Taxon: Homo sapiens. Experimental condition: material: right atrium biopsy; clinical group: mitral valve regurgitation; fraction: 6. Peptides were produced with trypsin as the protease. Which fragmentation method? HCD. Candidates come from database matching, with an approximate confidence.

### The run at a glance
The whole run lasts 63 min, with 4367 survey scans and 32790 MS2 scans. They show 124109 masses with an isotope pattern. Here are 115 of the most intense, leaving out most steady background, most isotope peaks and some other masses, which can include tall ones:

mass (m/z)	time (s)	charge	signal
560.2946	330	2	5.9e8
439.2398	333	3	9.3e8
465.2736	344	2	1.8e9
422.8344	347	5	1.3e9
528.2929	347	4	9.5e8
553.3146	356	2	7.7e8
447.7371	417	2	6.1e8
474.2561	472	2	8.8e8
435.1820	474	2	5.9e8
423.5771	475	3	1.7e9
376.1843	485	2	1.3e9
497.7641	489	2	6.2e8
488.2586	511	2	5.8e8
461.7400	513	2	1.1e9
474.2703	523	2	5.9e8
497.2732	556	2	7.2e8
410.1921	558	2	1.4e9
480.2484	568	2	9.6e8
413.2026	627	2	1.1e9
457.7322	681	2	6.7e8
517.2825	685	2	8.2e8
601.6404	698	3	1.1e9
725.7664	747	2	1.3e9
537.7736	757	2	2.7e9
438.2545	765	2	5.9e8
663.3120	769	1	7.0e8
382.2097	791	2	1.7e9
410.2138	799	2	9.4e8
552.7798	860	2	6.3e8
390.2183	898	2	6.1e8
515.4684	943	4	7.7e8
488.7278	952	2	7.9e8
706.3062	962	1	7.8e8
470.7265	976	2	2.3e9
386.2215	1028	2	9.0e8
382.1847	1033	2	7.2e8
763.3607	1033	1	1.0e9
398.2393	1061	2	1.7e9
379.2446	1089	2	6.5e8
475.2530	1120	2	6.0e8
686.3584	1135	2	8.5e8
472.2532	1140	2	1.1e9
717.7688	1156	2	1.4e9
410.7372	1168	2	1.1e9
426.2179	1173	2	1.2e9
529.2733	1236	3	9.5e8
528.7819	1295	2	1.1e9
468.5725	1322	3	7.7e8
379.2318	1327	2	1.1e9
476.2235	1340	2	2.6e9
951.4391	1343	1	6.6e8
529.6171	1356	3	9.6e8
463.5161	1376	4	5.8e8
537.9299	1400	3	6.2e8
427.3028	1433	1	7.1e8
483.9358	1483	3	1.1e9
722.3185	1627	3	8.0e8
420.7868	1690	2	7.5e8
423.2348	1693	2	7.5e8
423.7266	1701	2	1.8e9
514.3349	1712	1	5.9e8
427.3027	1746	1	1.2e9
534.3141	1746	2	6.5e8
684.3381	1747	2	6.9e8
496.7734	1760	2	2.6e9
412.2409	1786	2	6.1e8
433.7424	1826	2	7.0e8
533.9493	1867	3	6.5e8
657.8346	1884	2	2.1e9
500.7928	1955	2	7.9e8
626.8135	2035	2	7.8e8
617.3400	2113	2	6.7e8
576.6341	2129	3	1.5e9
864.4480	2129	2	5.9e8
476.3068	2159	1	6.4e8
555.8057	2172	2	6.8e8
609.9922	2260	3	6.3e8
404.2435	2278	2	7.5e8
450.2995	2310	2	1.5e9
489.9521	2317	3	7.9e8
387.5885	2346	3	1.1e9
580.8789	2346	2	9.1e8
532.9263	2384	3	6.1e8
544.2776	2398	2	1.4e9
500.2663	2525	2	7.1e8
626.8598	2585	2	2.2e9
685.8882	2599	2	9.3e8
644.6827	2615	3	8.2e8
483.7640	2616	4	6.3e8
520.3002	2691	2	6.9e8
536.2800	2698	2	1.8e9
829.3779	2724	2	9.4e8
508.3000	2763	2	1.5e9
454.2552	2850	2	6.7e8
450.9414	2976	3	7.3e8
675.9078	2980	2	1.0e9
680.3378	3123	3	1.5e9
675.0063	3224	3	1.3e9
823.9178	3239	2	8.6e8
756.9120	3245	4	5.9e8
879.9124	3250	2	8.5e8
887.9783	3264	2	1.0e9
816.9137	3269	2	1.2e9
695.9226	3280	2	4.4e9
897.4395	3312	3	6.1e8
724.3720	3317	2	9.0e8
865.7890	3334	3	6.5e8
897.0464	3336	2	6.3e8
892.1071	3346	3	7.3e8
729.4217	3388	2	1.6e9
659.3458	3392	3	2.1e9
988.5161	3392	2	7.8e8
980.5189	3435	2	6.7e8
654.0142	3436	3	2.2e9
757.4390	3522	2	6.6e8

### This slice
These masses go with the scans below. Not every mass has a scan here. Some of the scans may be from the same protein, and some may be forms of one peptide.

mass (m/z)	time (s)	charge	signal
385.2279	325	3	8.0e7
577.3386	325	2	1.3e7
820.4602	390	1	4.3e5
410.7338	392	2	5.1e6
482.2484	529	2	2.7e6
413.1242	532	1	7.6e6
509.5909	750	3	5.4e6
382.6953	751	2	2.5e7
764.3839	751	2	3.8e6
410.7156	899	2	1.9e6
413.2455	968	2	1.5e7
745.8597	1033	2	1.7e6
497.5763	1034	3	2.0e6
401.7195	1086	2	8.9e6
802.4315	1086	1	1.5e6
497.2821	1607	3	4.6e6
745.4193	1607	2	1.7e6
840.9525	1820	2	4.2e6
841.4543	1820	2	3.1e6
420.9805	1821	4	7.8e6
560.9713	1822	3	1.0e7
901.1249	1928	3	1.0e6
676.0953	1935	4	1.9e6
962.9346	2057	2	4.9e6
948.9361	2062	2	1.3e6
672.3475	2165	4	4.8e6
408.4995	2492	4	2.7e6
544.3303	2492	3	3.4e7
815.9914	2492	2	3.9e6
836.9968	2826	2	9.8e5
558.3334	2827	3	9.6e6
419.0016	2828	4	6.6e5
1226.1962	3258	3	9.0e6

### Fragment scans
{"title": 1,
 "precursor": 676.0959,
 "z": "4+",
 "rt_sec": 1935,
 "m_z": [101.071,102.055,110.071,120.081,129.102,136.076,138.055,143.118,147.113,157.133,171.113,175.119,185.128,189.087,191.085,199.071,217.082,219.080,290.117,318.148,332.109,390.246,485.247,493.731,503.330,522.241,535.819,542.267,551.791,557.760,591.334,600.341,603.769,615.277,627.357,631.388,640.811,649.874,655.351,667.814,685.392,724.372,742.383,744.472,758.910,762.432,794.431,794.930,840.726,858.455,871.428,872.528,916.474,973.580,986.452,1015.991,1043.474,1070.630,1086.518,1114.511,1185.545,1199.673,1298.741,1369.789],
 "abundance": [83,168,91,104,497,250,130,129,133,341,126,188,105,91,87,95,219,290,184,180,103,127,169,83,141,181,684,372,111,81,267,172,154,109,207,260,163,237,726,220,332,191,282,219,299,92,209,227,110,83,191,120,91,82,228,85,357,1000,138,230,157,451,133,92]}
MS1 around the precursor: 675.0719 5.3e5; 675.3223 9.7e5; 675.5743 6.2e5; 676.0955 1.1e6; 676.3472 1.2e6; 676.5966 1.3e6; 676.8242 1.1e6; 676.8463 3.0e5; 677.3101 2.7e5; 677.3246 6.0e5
Sequences that fit:
1. RQAEGLSEDGAAM[Oxidation]AVEPTQIQLSKR (confidence 99%)
Explained peaks:
101.071  immonium Q
102.055  immonium E
143.118  internal GL-CO
171.113  internal GL
175.119  y1
189.087  internal SE-CO
191.085  internal AM[Oxidation]-CO
199.071  internal SE-H2O
217.082  internal SE
219.080  internal AM[Oxidation]
290.117  internal AAM[Oxidation]
318.148  internal M[Oxidation]AV
332.109  internal SED
390.246  y3
485.247  b4
493.731  b9++
503.330  y4
522.241  b10++
535.819  y9++
542.267  b5
557.760  b11++
591.334  y10-H2O++
600.341  y10++
627.357  a6
631.388  y5
649.874  y11++
655.351  b6
685.392  y12++
724.372  b7-H2O
742.383  b7
744.472  y6
758.910  y13++
762.432  y14-CH4SO++
794.431  y14++
794.930  y14++ 13C
858.455  y16++
871.428  b8
872.528  y7
973.580  y8
986.452  b9
1043.474  b10
1070.630  y9
1086.518  a11
1114.511  b11
1185.545  b12
1199.673  y10
1298.741  y11
1369.789  y12

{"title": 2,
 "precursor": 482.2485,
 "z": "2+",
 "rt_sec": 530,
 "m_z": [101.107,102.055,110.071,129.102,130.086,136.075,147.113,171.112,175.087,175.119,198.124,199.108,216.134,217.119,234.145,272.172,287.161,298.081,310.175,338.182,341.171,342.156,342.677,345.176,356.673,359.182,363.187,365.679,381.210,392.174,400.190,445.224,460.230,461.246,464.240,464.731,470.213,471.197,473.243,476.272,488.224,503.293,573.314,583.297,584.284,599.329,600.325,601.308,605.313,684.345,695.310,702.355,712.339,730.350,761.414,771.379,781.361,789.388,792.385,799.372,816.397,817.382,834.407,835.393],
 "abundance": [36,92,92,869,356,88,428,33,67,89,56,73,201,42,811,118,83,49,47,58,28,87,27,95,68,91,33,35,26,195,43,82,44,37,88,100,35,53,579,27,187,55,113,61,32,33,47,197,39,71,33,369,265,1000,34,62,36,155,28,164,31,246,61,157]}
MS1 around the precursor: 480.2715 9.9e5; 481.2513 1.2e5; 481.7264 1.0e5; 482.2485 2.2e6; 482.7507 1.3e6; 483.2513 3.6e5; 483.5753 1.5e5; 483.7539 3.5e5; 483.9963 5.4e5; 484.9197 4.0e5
Sequences that fit:
1. W[Oxidation]REIESK (confidence 90%)
Explained peaks:
101.107  immonium K
102.055  immonium E
129.102  y1-H2O
130.086  y1-NH3
147.113  y1
175.087  a1
216.134  y2-H2O
217.119  y2-NH3
234.145  y2
341.171  b2-H2O
342.156  b2-NH3
345.176  y3-H2O
356.673  b5-H2O++
359.182  b2
363.187  y3
365.679  b5++
381.210  y6++
400.190  b6-H2O++
460.230  a3
470.213  b3-H2O
471.197  b3-NH3
473.243  prec-H2O++
476.272  y4
488.224  b3
573.314  a4
583.297  b4-H2O
584.284  b4-NH3
601.308  b4
605.313  y5
702.355  a5
712.339  b5-H2O
730.350  b5
761.414  y6
789.388  a6
799.372  b6-H2O
817.382  b6

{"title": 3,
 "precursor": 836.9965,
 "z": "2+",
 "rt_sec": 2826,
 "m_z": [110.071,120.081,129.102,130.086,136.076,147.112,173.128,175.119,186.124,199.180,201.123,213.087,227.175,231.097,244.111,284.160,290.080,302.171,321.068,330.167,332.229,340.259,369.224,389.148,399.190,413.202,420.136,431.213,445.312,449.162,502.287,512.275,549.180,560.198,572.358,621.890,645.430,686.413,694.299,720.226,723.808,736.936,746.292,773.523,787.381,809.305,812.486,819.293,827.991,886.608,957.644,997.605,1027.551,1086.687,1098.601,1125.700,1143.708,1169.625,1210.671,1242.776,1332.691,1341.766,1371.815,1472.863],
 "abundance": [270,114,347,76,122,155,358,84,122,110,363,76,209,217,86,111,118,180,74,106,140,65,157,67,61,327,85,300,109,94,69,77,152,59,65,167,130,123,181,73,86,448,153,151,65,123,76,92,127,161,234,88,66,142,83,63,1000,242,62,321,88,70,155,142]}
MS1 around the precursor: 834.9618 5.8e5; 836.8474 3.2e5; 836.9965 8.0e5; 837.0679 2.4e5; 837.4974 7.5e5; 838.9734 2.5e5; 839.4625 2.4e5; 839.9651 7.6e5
Sequences that fit:
1. SITEVGEALKTVLGKK (confidence 99%)
Explained peaks:
129.102  y1-H2O
130.086  y1-NH3
147.112  y1
173.128  a2
186.124  internal GK
201.123  b2
213.087  internal TE-H2O
231.097  internal TE
284.160  b3-H2O
302.171  b3
330.167  internal TEV
332.229  y3
413.202  b4-H2O
431.213  b4
445.312  y4
512.275  b5-H2O
572.358  y11++
621.890  y12++
645.430  y6
686.413  y13++
736.936  y14++
773.523  y7
787.381  b8
827.991  prec-H2O++
886.608  y8
957.644  y9
1086.687  y10
1125.700  y11-H2O
1143.708  y11
1210.671  b12-H2O
1242.776  y12
1341.766  b13
1371.815  y13
1472.863  y14

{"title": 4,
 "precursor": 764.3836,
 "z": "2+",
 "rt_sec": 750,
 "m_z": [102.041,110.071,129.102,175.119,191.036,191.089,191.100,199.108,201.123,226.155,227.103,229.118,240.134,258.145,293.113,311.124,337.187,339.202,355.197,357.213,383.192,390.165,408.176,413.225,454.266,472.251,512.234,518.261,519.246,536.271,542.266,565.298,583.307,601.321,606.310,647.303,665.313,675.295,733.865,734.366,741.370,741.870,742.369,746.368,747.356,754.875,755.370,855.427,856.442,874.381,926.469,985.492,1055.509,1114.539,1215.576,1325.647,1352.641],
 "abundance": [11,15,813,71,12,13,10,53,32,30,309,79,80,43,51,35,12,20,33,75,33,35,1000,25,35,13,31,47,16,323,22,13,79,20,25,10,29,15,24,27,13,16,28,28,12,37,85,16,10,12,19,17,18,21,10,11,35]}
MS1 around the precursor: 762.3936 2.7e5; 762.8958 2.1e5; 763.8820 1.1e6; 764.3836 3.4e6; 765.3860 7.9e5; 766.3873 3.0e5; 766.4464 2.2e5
Sequences that fit:
1. VSEREAALEETHR with an M+1 precursor (confidence 90%)
Explained peaks:
110.071  immonium H
175.119  y1
413.225  y3
472.251  b4
519.246  y9-H2O++
542.266  y4
606.310  y10++
754.875  prec-H2O++
755.370  prec-NH3++
855.427  y7
856.442  b8
926.469  y8
985.492  b9
1055.509  y9
1114.539  b10
1215.576  b11
1352.641  b12

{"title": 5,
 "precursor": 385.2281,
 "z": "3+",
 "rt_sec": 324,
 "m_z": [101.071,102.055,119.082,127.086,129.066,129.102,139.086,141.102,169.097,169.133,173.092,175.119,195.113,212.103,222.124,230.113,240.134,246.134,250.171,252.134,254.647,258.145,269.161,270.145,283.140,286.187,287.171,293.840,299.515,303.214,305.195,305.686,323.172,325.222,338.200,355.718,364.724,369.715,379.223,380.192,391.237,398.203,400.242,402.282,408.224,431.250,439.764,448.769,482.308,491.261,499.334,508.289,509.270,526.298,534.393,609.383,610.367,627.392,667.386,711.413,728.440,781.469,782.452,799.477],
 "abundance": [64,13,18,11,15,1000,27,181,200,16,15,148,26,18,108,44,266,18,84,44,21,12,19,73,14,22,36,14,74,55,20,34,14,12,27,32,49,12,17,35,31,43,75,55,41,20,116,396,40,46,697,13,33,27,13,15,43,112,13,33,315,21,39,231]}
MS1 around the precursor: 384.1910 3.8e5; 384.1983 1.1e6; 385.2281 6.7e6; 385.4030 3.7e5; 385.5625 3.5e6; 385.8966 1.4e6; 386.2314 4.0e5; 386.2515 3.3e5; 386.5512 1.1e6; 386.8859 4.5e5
Sequences that fit:
1. EKPATQPVKR (confidence 99%)
Explained peaks:
101.071  immonium Q
102.055  a1
169.097  b3-H2O++
173.092  internal AT
175.119  y1
212.103  internal TQ-H2O
230.113  internal TQ
240.134  b2-H2O
250.171  y4++
252.134  internal PAT-H2O
258.145  b2
270.145  internal PAT
286.187  y2-NH3
299.515  y8+++
303.214  y2
305.686  y5-NH3++
325.222  internal PVK
355.718  y6-H2O++
364.724  y6++
379.223  prec-H2O+++
391.237  y7-H2O++
398.203  internal PATQ
400.242  y7++
402.282  y3
408.224  b4-H2O
439.764  y8-H2O++
448.769  y8++
482.308  y4-NH3
499.334  y4
509.270  b5-H2O
610.367  y5-NH3
627.392  y5
711.413  y6-NH3
728.440  y6
781.469  y7-H2O
782.452  y7-NH3
799.477  y7

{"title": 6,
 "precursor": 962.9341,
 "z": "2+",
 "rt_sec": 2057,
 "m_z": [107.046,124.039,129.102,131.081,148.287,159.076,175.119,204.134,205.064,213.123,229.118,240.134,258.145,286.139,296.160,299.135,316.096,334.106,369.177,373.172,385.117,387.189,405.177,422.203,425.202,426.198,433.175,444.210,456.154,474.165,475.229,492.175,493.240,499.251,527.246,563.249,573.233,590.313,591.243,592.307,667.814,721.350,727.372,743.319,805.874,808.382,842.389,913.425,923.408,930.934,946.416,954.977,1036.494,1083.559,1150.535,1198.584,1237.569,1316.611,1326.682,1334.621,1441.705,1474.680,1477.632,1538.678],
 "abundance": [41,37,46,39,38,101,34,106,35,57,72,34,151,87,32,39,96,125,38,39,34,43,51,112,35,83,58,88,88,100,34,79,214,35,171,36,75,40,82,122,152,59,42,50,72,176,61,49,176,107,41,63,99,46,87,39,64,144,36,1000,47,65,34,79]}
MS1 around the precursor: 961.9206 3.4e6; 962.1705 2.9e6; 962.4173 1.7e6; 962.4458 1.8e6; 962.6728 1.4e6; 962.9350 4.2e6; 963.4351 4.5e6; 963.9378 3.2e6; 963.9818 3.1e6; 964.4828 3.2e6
Sequences that fit:
1. SAVEGM[Oxidation]PSNLDSEVAW[Dioxidation]GK (confidence 90%)
Explained peaks:
129.102  y1-H2O
131.081  a2
159.076  b2
204.134  y2
205.064  internal GM[Oxidation]
229.118  internal VE
240.134  b3-H2O
258.145  b3
286.139  internal VEG
299.135  internal PSN
316.096  internal EGM[Oxidation]-H2O
334.106  internal EGM[Oxidation]
369.177  b4-H2O
387.189  b4
405.177  y3-NH3
422.203  y3
426.198  b5-H2O
433.175  internal VEGM[Oxidation]
444.210  b5
475.229  y4-H2O
493.240  y4
527.246  b6-CH4SO
563.249  a6
573.233  b6-H2O
591.243  b6
592.307  y5
667.814  y12++
721.350  y6
808.382  y7
923.408  y8
930.934  prec-CH4SO++
1036.494  y9
1150.535  y10
1237.569  y11
1316.611  y12-H2O
1334.621  y12
1474.680  y14-CH4SO
1538.678  y14

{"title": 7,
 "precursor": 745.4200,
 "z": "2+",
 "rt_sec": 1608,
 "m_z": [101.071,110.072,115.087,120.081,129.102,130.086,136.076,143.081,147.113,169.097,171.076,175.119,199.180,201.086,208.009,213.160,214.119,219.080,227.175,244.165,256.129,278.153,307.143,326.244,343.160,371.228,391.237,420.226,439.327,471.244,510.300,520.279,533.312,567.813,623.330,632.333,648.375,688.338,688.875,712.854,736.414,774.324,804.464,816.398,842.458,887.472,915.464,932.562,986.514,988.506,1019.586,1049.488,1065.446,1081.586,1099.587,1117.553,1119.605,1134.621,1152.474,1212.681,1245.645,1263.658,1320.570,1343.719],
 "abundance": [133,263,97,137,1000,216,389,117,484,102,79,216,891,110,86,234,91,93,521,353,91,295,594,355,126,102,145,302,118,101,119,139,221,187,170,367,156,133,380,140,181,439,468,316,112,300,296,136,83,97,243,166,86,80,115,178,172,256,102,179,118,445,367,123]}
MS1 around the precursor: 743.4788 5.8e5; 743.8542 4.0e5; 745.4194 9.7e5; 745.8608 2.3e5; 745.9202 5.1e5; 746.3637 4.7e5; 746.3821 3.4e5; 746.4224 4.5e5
Sequences that fit:
1. LLEDSKGVKELMK (confidence 99%)
Explained peaks:
129.102  y1-H2O
130.086  y1-NH3
147.113  y1
199.180  a2
227.175  b2
278.153  y2
371.228  internal KEL
391.237  y3
471.244  b4
510.300  y9++
520.279  y4
567.813  y10++
623.330  y11-H2O++
632.333  y11++
648.375  y5
688.875  y12++
736.414  prec-H2O++
804.464  y7
842.458  b8
932.562  y8
1019.586  y9
1081.586  b10-H2O
1099.587  b10
1134.621  y10
1212.681  b11
1245.645  y11-H2O
1263.658  y11
1343.719  b12

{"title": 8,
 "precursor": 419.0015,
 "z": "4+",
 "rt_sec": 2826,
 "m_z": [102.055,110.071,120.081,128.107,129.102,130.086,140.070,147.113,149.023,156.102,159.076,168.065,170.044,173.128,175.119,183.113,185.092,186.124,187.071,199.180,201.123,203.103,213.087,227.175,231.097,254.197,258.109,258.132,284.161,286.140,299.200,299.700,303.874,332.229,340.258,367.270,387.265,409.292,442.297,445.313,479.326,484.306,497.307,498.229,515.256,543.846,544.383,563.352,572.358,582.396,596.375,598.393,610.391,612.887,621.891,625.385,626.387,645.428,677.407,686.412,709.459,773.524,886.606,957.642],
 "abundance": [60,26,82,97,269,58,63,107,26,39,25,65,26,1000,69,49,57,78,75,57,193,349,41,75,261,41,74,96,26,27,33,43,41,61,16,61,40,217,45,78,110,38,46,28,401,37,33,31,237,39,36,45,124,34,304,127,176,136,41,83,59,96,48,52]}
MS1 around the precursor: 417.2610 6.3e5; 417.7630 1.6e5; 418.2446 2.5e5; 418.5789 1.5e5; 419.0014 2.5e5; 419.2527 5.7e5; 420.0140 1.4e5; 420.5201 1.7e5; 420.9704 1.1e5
The same neutral mass as scan 3, at another charge and at about the same time. Recurring here: that scan's y4, y6, y7, y8, y9, y11++, y12++ and y13++.
Sequences that fit:
1. SITEVGEALKTVLGKK (confidence 99%)
Explained peaks:
102.055  immonium E
129.102  y1-H2O
130.086  y1-NH3
147.113  y1
159.076  internal GE-CO
173.128  a2
183.113  b2-H2O
186.124  internal GK
187.071  internal GE
201.123  b2
203.103  internal TE-CO
213.087  internal TE-H2O
231.097  internal TE
258.109  internal GEA
284.161  b3-H2O
286.140  internal EVG
332.229  y3
387.265  y7++
445.313  y4
479.326  y9++
543.846  y10++
544.383  y5
563.352  y11-H2O++
572.358  y11++
612.887  y12-H2O++
621.891  y12++
645.428  y6
677.407  y13-H2O++
686.412  y13++
773.524  y7
886.606  y8
957.642  y9

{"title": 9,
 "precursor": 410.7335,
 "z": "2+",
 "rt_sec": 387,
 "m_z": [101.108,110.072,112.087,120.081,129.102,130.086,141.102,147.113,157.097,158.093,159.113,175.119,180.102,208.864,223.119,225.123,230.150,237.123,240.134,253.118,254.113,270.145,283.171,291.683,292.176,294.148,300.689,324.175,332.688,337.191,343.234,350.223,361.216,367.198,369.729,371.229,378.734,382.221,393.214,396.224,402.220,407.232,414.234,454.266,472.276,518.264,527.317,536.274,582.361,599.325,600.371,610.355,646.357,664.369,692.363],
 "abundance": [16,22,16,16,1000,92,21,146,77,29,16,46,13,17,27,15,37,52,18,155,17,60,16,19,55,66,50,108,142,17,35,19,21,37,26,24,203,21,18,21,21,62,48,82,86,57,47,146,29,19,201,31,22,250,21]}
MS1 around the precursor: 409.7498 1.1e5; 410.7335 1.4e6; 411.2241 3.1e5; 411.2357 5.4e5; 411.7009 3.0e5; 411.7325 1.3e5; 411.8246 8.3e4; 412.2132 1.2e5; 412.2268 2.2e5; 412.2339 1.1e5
Sequences that fit:
1. GVKELM[Oxidation]K (confidence 99%)
Explained peaks:
101.108  immonium K
129.102  a2
130.086  y1-NH3
147.113  y1
157.097  b2
230.150  y2-CH4SO
294.148  y2
300.689  y5-CH4SO++
324.175  y5-NH3++
332.688  y5++
343.234  y3-CH4SO
350.223  y6-CH4SO++
371.229  internal KEL
378.734  prec-CH4SO++
382.221  y6++
396.224  b4-H2O
402.220  prec-NH3++
407.232  y3
414.234  b4
472.276  y4-CH4SO
518.264  y4-H2O
527.317  b5
536.274  y4
600.371  y5-CH4SO
610.355  b6-CH4SO
646.357  y5-H2O
664.369  y5

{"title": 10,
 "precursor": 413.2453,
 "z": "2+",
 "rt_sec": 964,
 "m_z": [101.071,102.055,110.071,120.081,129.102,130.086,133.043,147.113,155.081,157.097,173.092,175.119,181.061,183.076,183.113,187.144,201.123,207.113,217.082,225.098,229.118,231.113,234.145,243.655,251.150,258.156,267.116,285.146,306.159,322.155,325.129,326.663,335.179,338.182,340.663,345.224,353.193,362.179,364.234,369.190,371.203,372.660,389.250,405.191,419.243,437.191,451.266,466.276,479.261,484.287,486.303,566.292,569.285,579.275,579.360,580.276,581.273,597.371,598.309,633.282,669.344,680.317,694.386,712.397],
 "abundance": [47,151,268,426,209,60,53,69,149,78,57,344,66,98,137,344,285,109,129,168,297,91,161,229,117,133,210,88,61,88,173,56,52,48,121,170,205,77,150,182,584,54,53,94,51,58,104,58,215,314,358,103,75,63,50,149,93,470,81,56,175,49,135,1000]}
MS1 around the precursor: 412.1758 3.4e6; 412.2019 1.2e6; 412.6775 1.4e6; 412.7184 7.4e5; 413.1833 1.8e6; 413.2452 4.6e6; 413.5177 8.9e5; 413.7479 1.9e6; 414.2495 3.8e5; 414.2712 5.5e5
Sequences that fit:
1. IDIIHSK (confidence 99%)
Explained peaks:
110.071  immonium H
129.102  y1-H2O
130.086  y1-NH3
147.113  y1
201.123  a2
229.118  b2
234.145  y2
338.182  internal IHS
353.193  y3-H2O
364.234  internal IIH
371.203  y3
451.266  internal IIHS
466.276  y4-H2O
479.261  internal DIIH
484.287  y4
579.360  y5-H2O
597.371  y5
694.386  y6-H2O
712.397  y6

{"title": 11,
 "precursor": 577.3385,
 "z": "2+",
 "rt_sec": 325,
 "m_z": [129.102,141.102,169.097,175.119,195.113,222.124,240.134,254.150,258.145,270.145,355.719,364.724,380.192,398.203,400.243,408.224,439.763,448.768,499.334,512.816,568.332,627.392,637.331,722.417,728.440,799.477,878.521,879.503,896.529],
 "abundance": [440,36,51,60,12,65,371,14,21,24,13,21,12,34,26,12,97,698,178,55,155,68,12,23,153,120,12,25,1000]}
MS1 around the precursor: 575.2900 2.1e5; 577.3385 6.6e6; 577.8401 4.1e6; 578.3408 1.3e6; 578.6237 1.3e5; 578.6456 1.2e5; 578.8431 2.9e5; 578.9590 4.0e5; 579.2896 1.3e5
The same neutral mass as scan 5, at another charge and at about the same time. Recurring here: that scan's y1, y4, y5, y6, y6++, y7, y7++ and y8++.
Sequences that fit:
1. EKPATQPVKR (confidence 99%)
Explained peaks:
141.102  internal PA-CO
169.097  internal PA
175.119  y1
240.134  b2-H2O
258.145  b2
270.145  internal PAT
355.719  y6-H2O++
364.724  y6++
398.203  internal PATQ
400.243  y7++
408.224  b4-H2O
439.763  y8-H2O++
448.768  y8++
499.334  y4
512.816  y9++
568.332  prec-H2O++
627.392  y5
637.331  b6-H2O
728.440  y6
799.477  y7
878.521  y8-H2O
879.503  y8-NH3
896.529  y8

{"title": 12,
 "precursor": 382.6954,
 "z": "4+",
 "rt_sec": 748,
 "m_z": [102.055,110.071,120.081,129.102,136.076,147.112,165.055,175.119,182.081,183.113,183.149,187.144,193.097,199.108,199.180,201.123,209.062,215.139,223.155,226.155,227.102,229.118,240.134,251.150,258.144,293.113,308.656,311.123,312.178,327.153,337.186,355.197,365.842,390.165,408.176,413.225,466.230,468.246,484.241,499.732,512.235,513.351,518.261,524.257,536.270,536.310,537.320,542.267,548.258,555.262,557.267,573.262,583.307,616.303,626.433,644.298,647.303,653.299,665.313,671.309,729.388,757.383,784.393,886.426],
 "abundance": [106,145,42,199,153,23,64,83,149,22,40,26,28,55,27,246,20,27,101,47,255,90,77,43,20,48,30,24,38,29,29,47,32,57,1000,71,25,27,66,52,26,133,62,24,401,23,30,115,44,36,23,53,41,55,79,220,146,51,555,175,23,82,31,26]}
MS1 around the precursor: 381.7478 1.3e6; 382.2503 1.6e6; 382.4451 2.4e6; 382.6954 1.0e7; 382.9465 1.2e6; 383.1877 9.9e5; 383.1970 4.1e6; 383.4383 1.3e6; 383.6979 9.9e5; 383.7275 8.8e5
Sequences that fit:
1. VSEREAALEETHR with an M+1 precursor (confidence 90%)
Explained peaks:
102.055  immonium E
110.071  immonium H
175.119  y1
312.178  y2
327.153  y5-H2O++
413.225  y3
484.241  b9-H2O++
524.257  y4-H2O
542.267  y4
653.299  y5-H2O
671.309  y5
784.393  y6

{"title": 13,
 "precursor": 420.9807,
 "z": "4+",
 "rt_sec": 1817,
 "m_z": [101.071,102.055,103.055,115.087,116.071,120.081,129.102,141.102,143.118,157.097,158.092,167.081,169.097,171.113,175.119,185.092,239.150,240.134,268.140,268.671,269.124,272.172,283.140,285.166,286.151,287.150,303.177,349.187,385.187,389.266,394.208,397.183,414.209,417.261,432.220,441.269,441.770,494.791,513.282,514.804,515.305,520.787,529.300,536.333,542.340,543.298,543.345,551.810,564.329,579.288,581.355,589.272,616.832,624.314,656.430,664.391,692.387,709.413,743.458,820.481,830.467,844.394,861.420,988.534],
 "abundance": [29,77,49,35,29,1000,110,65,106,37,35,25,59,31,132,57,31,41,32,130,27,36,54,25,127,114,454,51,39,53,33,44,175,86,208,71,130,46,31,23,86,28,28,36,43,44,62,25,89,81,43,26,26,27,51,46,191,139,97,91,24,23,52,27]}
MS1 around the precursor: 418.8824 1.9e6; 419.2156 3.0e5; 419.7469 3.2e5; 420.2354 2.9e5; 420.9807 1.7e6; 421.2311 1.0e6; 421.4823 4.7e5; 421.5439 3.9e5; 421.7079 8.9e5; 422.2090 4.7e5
Sequences that fit:
1. FRLFQKPANFEQR (confidence 99%)
Explained peaks:
101.071  immonium Q
102.055  immonium E
120.081  immonium F
141.102  internal PA-CO
158.092  y1-NH3
169.097  internal PA
175.119  y1
283.140  internal PAN
285.166  y2-H2O
286.151  y2-NH3
287.150  b2-NH3
303.177  y2
389.266  a3
414.209  y3-H2O
417.261  b3
432.220  y3
494.791  b8++
536.333  a4
543.298  b9-NH3++
551.810  b9++
564.329  b4
579.288  y4
616.832  b10-NH3++
624.314  y10-NH3++
664.391  a5
692.387  b5
820.481  b6
844.394  y7-NH3
861.420  y7

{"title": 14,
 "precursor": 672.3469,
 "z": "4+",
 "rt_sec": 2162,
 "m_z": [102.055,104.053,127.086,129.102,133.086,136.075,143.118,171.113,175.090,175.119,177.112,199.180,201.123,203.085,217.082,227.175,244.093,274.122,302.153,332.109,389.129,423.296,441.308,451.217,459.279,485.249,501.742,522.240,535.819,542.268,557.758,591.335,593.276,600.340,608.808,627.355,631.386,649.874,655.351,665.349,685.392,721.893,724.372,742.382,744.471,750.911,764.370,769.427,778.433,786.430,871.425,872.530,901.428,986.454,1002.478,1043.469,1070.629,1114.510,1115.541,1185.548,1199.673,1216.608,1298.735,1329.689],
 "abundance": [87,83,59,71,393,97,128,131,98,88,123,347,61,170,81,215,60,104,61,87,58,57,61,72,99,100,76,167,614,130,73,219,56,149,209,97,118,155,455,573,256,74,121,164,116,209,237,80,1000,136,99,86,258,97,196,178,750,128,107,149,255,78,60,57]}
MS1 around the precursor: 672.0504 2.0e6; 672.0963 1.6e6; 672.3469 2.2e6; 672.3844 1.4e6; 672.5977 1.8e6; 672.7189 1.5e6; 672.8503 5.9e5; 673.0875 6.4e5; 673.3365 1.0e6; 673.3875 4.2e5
Sequences that fit:
1. RQAEGLSEDGAAMAVEPTQIQLSKR with an M+1 precursor (confidence 99%)
Explained peaks:
102.055  immonium E
104.053  immonium M
143.118  internal GL-CO
171.113  internal GL
175.090  internal AM-CO
175.119  y1
201.123  internal LS
203.085  internal AM
217.082  internal SE
244.093  internal DGA
274.122  internal AAM
302.153  internal MAV
332.109  internal SED
389.129  internal SEDG
485.249  b4
522.240  b10++
535.819  y9++
542.268  b5
557.758  b11++
591.335  y10-H2O++
593.276  b12++
600.340  y10++
627.355  a6
631.386  y5
649.874  y11++
655.351  b6
685.392  y12++
724.372  b7-H2O
742.382  b7
744.471  y6
750.911  y13++
786.430  y14++
871.425  b8
872.530  y7
986.454  b9
1043.469  b10
1070.629  y9
1114.510  b11
1185.548  b12
1199.673  y10
1298.735  y11

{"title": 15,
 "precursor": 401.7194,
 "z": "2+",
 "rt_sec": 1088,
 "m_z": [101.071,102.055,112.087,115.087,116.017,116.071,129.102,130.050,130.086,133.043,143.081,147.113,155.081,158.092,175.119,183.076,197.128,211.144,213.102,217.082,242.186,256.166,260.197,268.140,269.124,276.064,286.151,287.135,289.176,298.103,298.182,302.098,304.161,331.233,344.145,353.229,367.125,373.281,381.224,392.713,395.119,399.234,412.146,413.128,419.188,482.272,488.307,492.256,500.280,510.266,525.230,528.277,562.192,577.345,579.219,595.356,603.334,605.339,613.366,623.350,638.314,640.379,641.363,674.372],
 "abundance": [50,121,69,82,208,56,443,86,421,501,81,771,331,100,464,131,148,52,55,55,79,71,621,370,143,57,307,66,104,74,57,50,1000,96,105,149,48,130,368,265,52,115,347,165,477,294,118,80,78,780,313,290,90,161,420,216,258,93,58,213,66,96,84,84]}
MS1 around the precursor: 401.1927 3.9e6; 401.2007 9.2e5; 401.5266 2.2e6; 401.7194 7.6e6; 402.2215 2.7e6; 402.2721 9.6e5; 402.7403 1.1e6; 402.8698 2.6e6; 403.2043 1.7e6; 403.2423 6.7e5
Sequences that fit:
1. QADDLLK (confidence 99%)
Explained peaks:
101.071  a1
129.102  y1-H2O
130.086  y1-NH3
147.113  y1
183.076  b2-NH3
242.186  y2-H2O
260.197  y2
287.135  a3
298.103  b3-NH3
302.098  internal ADD
344.145  internal DDL
373.281  y3
392.713  prec-H2O++
412.146  b4-H2O
413.128  b4-NH3
488.307  y4
525.230  b5-H2O
603.334  y5
638.314  b6-H2O
674.372  y6

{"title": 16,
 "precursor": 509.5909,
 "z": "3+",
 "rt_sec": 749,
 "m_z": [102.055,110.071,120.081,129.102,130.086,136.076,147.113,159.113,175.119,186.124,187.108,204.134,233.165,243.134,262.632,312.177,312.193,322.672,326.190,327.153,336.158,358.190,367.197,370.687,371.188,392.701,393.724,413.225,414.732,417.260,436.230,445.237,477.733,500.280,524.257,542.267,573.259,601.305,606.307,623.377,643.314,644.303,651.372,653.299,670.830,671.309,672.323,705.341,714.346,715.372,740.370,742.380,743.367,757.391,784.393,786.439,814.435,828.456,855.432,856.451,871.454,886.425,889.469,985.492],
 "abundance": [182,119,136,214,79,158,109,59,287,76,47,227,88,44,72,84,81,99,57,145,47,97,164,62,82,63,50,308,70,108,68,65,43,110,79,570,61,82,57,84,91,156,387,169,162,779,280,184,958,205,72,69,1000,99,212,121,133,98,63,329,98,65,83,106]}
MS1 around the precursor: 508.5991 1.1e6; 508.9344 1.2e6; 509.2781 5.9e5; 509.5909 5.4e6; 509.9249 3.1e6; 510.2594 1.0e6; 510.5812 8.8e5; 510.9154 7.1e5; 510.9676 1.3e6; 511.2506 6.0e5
Sequences that fit:
1. VSEREAALEETHR (confidence 99%)
Explained peaks:
102.055  immonium E
110.071  immonium H
159.113  a2
175.119  y1
187.108  b2
243.134  internal LE
262.632  y4-H2O++
312.177  y2
327.153  y5-H2O++
336.158  y5++
392.701  y6++
413.225  y3
524.257  y4-H2O
542.267  y4
606.307  y10++
653.299  y5-H2O
670.830  y11++
671.309  y5
672.323  b6
705.341  y12-H2O++
714.346  y12++
715.372  a7
743.367  b7
784.393  y6
828.456  a8
855.432  y7
856.451  b8
985.492  b9

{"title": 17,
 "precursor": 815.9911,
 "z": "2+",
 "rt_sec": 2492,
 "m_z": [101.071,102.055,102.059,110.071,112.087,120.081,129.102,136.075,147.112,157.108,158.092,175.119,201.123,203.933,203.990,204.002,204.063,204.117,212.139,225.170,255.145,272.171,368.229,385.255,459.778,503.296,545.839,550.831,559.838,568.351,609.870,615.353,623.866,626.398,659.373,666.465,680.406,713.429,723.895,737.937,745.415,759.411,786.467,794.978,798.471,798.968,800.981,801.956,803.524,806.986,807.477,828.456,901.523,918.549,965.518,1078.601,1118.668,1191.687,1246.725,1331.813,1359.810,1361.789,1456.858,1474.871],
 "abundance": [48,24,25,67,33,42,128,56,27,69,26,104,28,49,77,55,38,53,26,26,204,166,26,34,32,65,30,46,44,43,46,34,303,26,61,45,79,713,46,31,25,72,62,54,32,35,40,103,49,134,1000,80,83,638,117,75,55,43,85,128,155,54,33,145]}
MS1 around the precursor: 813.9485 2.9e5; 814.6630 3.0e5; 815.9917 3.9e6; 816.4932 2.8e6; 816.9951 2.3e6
Sequences that fit:
1. RLGLLLHDSIQIPR (confidence 99%)
Explained peaks:
101.071  immonium Q
110.071  immonium H
112.087  immonium R-NH3
157.108  y1-H2O
158.092  y1-NH3
175.119  y1
201.123  internal SI
255.145  y2-NH3
272.171  y2
368.229  y3-NH3
385.255  y3
459.778  b8++
503.296  b9++
550.831  b10-H2O++
559.838  b10++
615.353  b11-NH3++
623.866  b11++
626.398  y5
666.465  b6
680.406  b12++
713.429  y6
737.937  y13++
803.524  b7
806.986  prec-H2O++
807.477  prec-NH3++
828.456  y7
901.523  b8-NH3
918.549  b8
965.518  y8
1078.601  y9
1118.668  b10
1191.687  y10
1246.725  b11
1331.813  a12
1359.810  b12
1361.789  y12
1456.858  b13
1474.871  y13

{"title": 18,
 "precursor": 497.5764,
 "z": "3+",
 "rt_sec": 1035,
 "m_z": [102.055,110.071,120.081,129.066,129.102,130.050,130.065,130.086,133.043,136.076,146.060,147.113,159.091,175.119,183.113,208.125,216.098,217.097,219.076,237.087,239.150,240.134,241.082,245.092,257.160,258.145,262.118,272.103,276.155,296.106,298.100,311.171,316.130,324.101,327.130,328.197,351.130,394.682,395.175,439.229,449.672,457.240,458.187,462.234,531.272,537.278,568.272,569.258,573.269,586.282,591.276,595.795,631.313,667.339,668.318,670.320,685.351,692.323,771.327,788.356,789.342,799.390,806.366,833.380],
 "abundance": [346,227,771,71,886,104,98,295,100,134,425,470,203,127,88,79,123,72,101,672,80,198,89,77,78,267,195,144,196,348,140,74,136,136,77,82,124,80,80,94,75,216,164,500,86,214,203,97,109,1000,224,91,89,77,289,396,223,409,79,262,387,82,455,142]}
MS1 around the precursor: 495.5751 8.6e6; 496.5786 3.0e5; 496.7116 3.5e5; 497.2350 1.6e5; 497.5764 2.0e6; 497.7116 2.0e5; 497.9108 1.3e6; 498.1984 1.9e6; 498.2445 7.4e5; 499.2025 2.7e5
Sequences that fit:
1. KQAEEVNTEWEK (confidence 99%)
Explained peaks:
102.055  immonium E
120.081  b2-H2O++
129.102  y1-H2O
130.086  y1-NH3
147.113  y1
159.091  immonium W
216.098  internal NT
239.150  b2-H2O
240.134  b2-NH3
257.160  b2
258.145  y2-H2O
276.155  y2
311.171  b3-NH3
316.130  internal EW
328.197  b3
394.682  y6-H2O++
395.175  y6-NH3++
439.229  b4-H2O
457.240  b4
458.187  internal QAEE
462.234  y3
568.272  b5-H2O
569.258  b5-NH3
573.269  y4-H2O
586.282  b5
591.276  y4
667.339  b6-H2O
668.318  b6-NH3
685.351  b6
692.323  y5
788.356  y6-H2O
789.342  y6-NH3
799.390  b7
806.366  y6

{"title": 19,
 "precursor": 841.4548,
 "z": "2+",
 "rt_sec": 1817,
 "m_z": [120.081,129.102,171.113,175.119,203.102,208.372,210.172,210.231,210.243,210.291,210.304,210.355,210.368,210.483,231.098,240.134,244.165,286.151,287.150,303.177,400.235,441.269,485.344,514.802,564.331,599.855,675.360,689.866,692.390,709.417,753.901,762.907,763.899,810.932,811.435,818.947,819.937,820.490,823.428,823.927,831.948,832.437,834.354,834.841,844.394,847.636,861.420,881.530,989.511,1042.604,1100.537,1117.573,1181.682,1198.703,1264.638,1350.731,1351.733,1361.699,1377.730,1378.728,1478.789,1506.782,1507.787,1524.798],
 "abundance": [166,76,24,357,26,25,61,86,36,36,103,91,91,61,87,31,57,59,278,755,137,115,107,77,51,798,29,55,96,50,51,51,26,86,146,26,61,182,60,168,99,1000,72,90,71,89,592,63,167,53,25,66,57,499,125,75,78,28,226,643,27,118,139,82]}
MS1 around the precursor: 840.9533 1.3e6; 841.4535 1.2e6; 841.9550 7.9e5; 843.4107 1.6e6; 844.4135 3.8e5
Sequences that fit:
1. FRLFQKPANFEQR with an M+1 precursor (confidence 99%)
Explained peaks:
120.081  immonium F
175.119  y1
286.151  y2-NH3
287.150  b2-NH3
303.177  y2
400.235  b3-NH3
564.331  b4
675.360  b5-NH3
689.866  b11++
692.390  b5
753.901  b12++
820.490  b6
831.948  prec-H2O++
832.437  prec-NH3++
844.394  y7-NH3
861.420  y7
989.511  y8
1100.537  y9-NH3
1117.573  y9
1264.638  y10
1350.731  a11
1351.733  a11 13C
1361.699  b11-NH3
1377.730  y11
1378.728  b11
1478.789  a12
1506.782  b12
1507.787  b12 13C

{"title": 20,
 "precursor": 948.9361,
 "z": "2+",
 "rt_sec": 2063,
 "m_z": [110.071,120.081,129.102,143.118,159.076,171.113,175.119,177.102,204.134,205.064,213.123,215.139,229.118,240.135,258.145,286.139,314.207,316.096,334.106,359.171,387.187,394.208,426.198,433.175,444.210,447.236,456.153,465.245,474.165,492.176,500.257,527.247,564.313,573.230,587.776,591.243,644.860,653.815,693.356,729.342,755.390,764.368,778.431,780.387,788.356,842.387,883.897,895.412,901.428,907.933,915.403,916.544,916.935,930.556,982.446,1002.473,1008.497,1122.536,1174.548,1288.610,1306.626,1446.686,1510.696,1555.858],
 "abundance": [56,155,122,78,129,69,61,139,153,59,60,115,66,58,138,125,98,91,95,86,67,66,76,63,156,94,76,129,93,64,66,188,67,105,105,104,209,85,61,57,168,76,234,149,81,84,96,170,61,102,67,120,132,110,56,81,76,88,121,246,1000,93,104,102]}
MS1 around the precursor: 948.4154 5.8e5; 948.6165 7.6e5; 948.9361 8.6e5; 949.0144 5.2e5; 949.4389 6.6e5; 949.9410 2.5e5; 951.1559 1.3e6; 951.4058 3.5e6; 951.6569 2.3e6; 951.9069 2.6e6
Compared with scan 6, this peptide measures about 28.00 Da lighter. The peaks in common include scan 6's b2, b3, b4, b5, b6 and y2. Shifted by that mass: scan 6's y3 to 394.208, y4 to 465.245, y5 to 564.313, y6 to 693.356, y7 to 780.387.
Sequences that fit:
1. SAVEGM[Oxidation]PSNLDSEVAW[Trp->Kynurenin]GK (confidence 90%)
Explained peaks:
129.102  y1-H2O
143.118  internal AV-CO
159.076  b2
171.113  internal AV
204.134  y2
205.064  internal GM[Oxidation]
229.118  internal VE
240.135  b3-H2O
258.145  b3
286.139  internal VEG
316.096  internal EGM[Oxidation]-H2O
334.106  internal EGM[Oxidation]
387.187  b4
394.208  y3
426.198  b5-H2O
433.175  internal VEGM[Oxidation]
444.210  b5
447.236  y4-H2O
465.245  y4
527.247  b6-CH4SO
564.313  y5
573.230  b6-H2O
591.243  b6
653.815  y12++
693.356  y6
780.387  y7
895.412  y8
916.935  prec-CH4SO++
1008.497  y9
1122.536  y10
1288.610  y12-H2O
1306.626  y12
1446.686  y14-CH4SO

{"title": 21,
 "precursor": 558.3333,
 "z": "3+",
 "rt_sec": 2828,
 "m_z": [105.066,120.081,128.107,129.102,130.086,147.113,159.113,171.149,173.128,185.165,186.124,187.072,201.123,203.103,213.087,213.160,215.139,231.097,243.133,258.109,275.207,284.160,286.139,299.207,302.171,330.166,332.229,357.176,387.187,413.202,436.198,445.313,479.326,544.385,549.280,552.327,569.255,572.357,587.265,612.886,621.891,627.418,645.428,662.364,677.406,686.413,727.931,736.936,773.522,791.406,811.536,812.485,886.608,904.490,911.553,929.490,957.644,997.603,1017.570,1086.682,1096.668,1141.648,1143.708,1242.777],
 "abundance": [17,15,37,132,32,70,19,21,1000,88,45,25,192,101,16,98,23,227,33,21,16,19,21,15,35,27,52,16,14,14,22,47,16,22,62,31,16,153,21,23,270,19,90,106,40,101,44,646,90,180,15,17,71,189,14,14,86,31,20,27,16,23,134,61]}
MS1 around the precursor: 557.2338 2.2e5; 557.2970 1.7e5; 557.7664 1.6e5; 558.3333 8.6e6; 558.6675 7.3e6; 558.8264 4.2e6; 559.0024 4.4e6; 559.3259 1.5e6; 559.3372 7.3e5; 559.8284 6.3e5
The same neutral mass as scan 3, at another charge and at about the same time. The peaks in common include scan 3's y9, y10, y11, y11++, y12, y12++, y13++ and y14++.
Sequences that fit:
1. SITEVGEALKTVLGKK (confidence 99%)
Explained peaks:
129.102  y1-H2O
130.086  y1-NH3
147.113  y1
173.128  a2
186.124  internal GK
187.072  internal GE
201.123  b2
203.103  internal TE-CO
213.087  internal TE-H2O
215.139  internal IT
231.097  internal TE
258.109  internal GEA
275.207  y2
284.160  b3-H2O
286.139  internal EVG
299.207  internal LGK
302.171  b3
330.166  internal TEV
332.229  y3
357.176  internal VGEA
387.187  internal TEVG
413.202  b4-H2O
445.313  y4
479.326  y9++
544.385  y5
552.327  prec-H2O+++
572.357  y11++
612.886  y12-H2O++
621.891  y12++
627.418  y6-H2O
645.428  y6
677.406  y13-H2O++
686.413  y13++
727.931  y14-H2O++
736.936  y14++
773.522  y7
886.608  y8
957.644  y9
1086.682  y10
1143.708  y11
1242.777  y12
Likely co-fragmented peptide: VLIEILC[Carbamidomethyl]TR [z=2] - b2 213.160, y3 436.198, y4 549.280, y5 662.364, y6 791.406, y7 904.490, y8 1017.570

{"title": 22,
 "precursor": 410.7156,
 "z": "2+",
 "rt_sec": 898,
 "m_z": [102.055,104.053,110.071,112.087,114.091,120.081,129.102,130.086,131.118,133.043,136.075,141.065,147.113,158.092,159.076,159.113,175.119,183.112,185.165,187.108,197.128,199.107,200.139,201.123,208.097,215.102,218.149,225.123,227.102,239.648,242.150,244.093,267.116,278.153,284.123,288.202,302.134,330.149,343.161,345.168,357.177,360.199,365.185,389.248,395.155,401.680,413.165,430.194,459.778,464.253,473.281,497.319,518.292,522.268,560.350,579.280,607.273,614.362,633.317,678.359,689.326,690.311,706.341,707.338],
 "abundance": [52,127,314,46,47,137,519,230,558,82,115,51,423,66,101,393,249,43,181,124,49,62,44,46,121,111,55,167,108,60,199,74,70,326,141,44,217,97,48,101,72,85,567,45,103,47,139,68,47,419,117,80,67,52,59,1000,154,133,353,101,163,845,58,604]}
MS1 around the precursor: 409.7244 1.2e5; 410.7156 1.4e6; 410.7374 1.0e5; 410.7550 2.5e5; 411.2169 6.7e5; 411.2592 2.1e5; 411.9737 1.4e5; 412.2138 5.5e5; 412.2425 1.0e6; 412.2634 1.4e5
Sequences that fit:
1. LQDVSMK (confidence 99%)
Explained peaks:
104.053  immonium M
129.102  y1-H2O
130.086  y1-NH3
147.113  y1
159.113  internal VS-CO
187.108  internal VS
215.102  internal DV
225.123  b2-NH3
242.150  b2
244.093  internal QD
278.153  y2
284.123  internal DVS-H2O
302.134  internal DVS
343.161  internal QDV
345.168  y6-H2O++
357.177  b3
365.185  y3
430.194  internal QDVS
464.253  y4
579.280  y5
689.326  y6-H2O
690.311  y6-NH3
707.338  y6

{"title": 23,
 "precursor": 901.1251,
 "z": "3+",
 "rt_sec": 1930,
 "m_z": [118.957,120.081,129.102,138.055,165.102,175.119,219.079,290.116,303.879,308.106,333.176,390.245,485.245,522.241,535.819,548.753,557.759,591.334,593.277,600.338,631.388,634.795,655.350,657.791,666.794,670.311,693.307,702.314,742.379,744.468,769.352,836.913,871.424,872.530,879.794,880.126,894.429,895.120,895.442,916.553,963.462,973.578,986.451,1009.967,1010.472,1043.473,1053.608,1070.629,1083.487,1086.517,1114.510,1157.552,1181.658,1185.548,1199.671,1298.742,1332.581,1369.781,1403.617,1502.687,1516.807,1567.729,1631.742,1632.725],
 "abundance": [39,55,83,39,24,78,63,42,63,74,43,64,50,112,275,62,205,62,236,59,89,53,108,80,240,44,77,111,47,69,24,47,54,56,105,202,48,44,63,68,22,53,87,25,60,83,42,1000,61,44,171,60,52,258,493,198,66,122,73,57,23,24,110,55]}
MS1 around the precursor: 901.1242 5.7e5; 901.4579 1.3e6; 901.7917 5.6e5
Same neutral mass as scan 1, in a different charge state and at about the same time. Recurring here: that scan's y7, y8, y9, y9++, y10, y10++, y11 and y12.
Sequences that fit:
1. RQAEGLSEDGAAM[Oxidation]AVEPTQIQLSKR (confidence 99%)
Explained peaks:
175.119  y1
219.079  internal AM[Oxidation]
290.116  internal AAM[Oxidation]
390.245  y3
485.245  b4
522.241  b10++
535.819  y9++
548.753  b11-H2O++
557.759  b11++
591.334  y10-H2O++
593.277  b12++
600.338  y10++
631.388  y5
655.350  b6
657.791  b13-H2O++
666.794  b13++
693.307  b14-H2O++
702.314  b14++
742.379  b7
744.468  y6
871.424  b8
872.530  y7
879.794  prec-CH4SO+++
880.126  prec-CH4SO+++ 13C
895.120  prec-H2O+++
895.442  prec-NH3+++
973.578  y8
986.451  b9
1043.473  b10
1053.608  y9-NH3
1070.629  y9
1086.517  a11
1114.510  b11
1157.552  a12
1181.658  y10-H2O
1185.548  b12
1199.671  y10
1298.742  y11
1332.581  b13
1369.781  y12
1403.617  b14
1502.687  b15
1516.807  y13
1567.729  b16-CH4SO
1631.742  b16

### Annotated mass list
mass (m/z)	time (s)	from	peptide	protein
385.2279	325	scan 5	EKPATQPVKR	DMD
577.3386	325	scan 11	EKPATQPVKR	DMD
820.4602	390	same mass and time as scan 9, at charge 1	GVKELM[Oxidation]K	DMD
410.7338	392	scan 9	GVKELM[Oxidation]K	DMD
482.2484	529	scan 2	W[Oxidation]REIESK	DMD
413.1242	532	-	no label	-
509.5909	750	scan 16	VSEREAALEETHR	DMD
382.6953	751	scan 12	VSEREAALEETHR with an M+1 precursor	DMD
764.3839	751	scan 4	VSEREAALEETHR with an M+1 precursor	DMD
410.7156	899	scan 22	LQDVSMK	DMD
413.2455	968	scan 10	IDIIHSK	DMD
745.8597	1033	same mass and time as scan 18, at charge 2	KQAEEVNTEWEK	DMD
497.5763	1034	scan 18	KQAEEVNTEWEK	DMD
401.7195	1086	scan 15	QADDLLK	DMD
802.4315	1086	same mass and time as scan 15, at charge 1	QADDLLK	DMD
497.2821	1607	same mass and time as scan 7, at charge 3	LLEDSKGVKELMK	DMD
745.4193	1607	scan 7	LLEDSKGVKELMK	DMD
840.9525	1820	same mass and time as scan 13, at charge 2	FRLFQKPANFEQR	DMD
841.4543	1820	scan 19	FRLFQKPANFEQR with an M+1 precursor	DMD
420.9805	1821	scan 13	FRLFQKPANFEQR	DMD
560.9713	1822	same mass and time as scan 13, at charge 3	FRLFQKPANFEQR	DMD
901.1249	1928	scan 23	RQAEGLSEDGAAM[Oxidation]AVEPTQIQLSKR	DMD
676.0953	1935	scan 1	RQAEGLSEDGAAM[Oxidation]AVEPTQIQLSKR	DMD
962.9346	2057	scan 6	SAVEGM[Oxidation]PSNLDSEVAW[Dioxidation]GK	DMD
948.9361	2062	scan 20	SAVEGM[Oxidation]PSNLDSEVAW[Trp->Kynurenin]GK	DMD
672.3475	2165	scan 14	RQAEGLSEDGAAMAVEPTQIQLSKR with an M+1 precursor	DMD
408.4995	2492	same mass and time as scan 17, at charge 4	RLGLLLHDSIQIPR	DMD
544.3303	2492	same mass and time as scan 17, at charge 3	RLGLLLHDSIQIPR	DMD
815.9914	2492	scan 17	RLGLLLHDSIQIPR	DMD
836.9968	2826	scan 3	SITEVGEALKTVLGKK	DMD
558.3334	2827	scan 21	SITEVGEALKTVLGKK	DMD
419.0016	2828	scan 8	SITEVGEALKTVLGKK	DMD
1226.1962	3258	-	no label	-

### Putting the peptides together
- Scans 1, 2, 3, 4, 5, 6, 7, 8, 9, 10, 11, 12, 13, 14, 15, 16, 17, 18, 19, 20, 21, 22 and 23: 14 peptides of Dystrophin (DMD, P11532). These scans cover residues 1451-1470, 1598-1615, 1630-1645, 1885-1891, 1931-1962, 2052-2058, 2392-2401, 2677-2689, 2724-2736, 2906-2917 and 3233-3246 of its 3685 residues.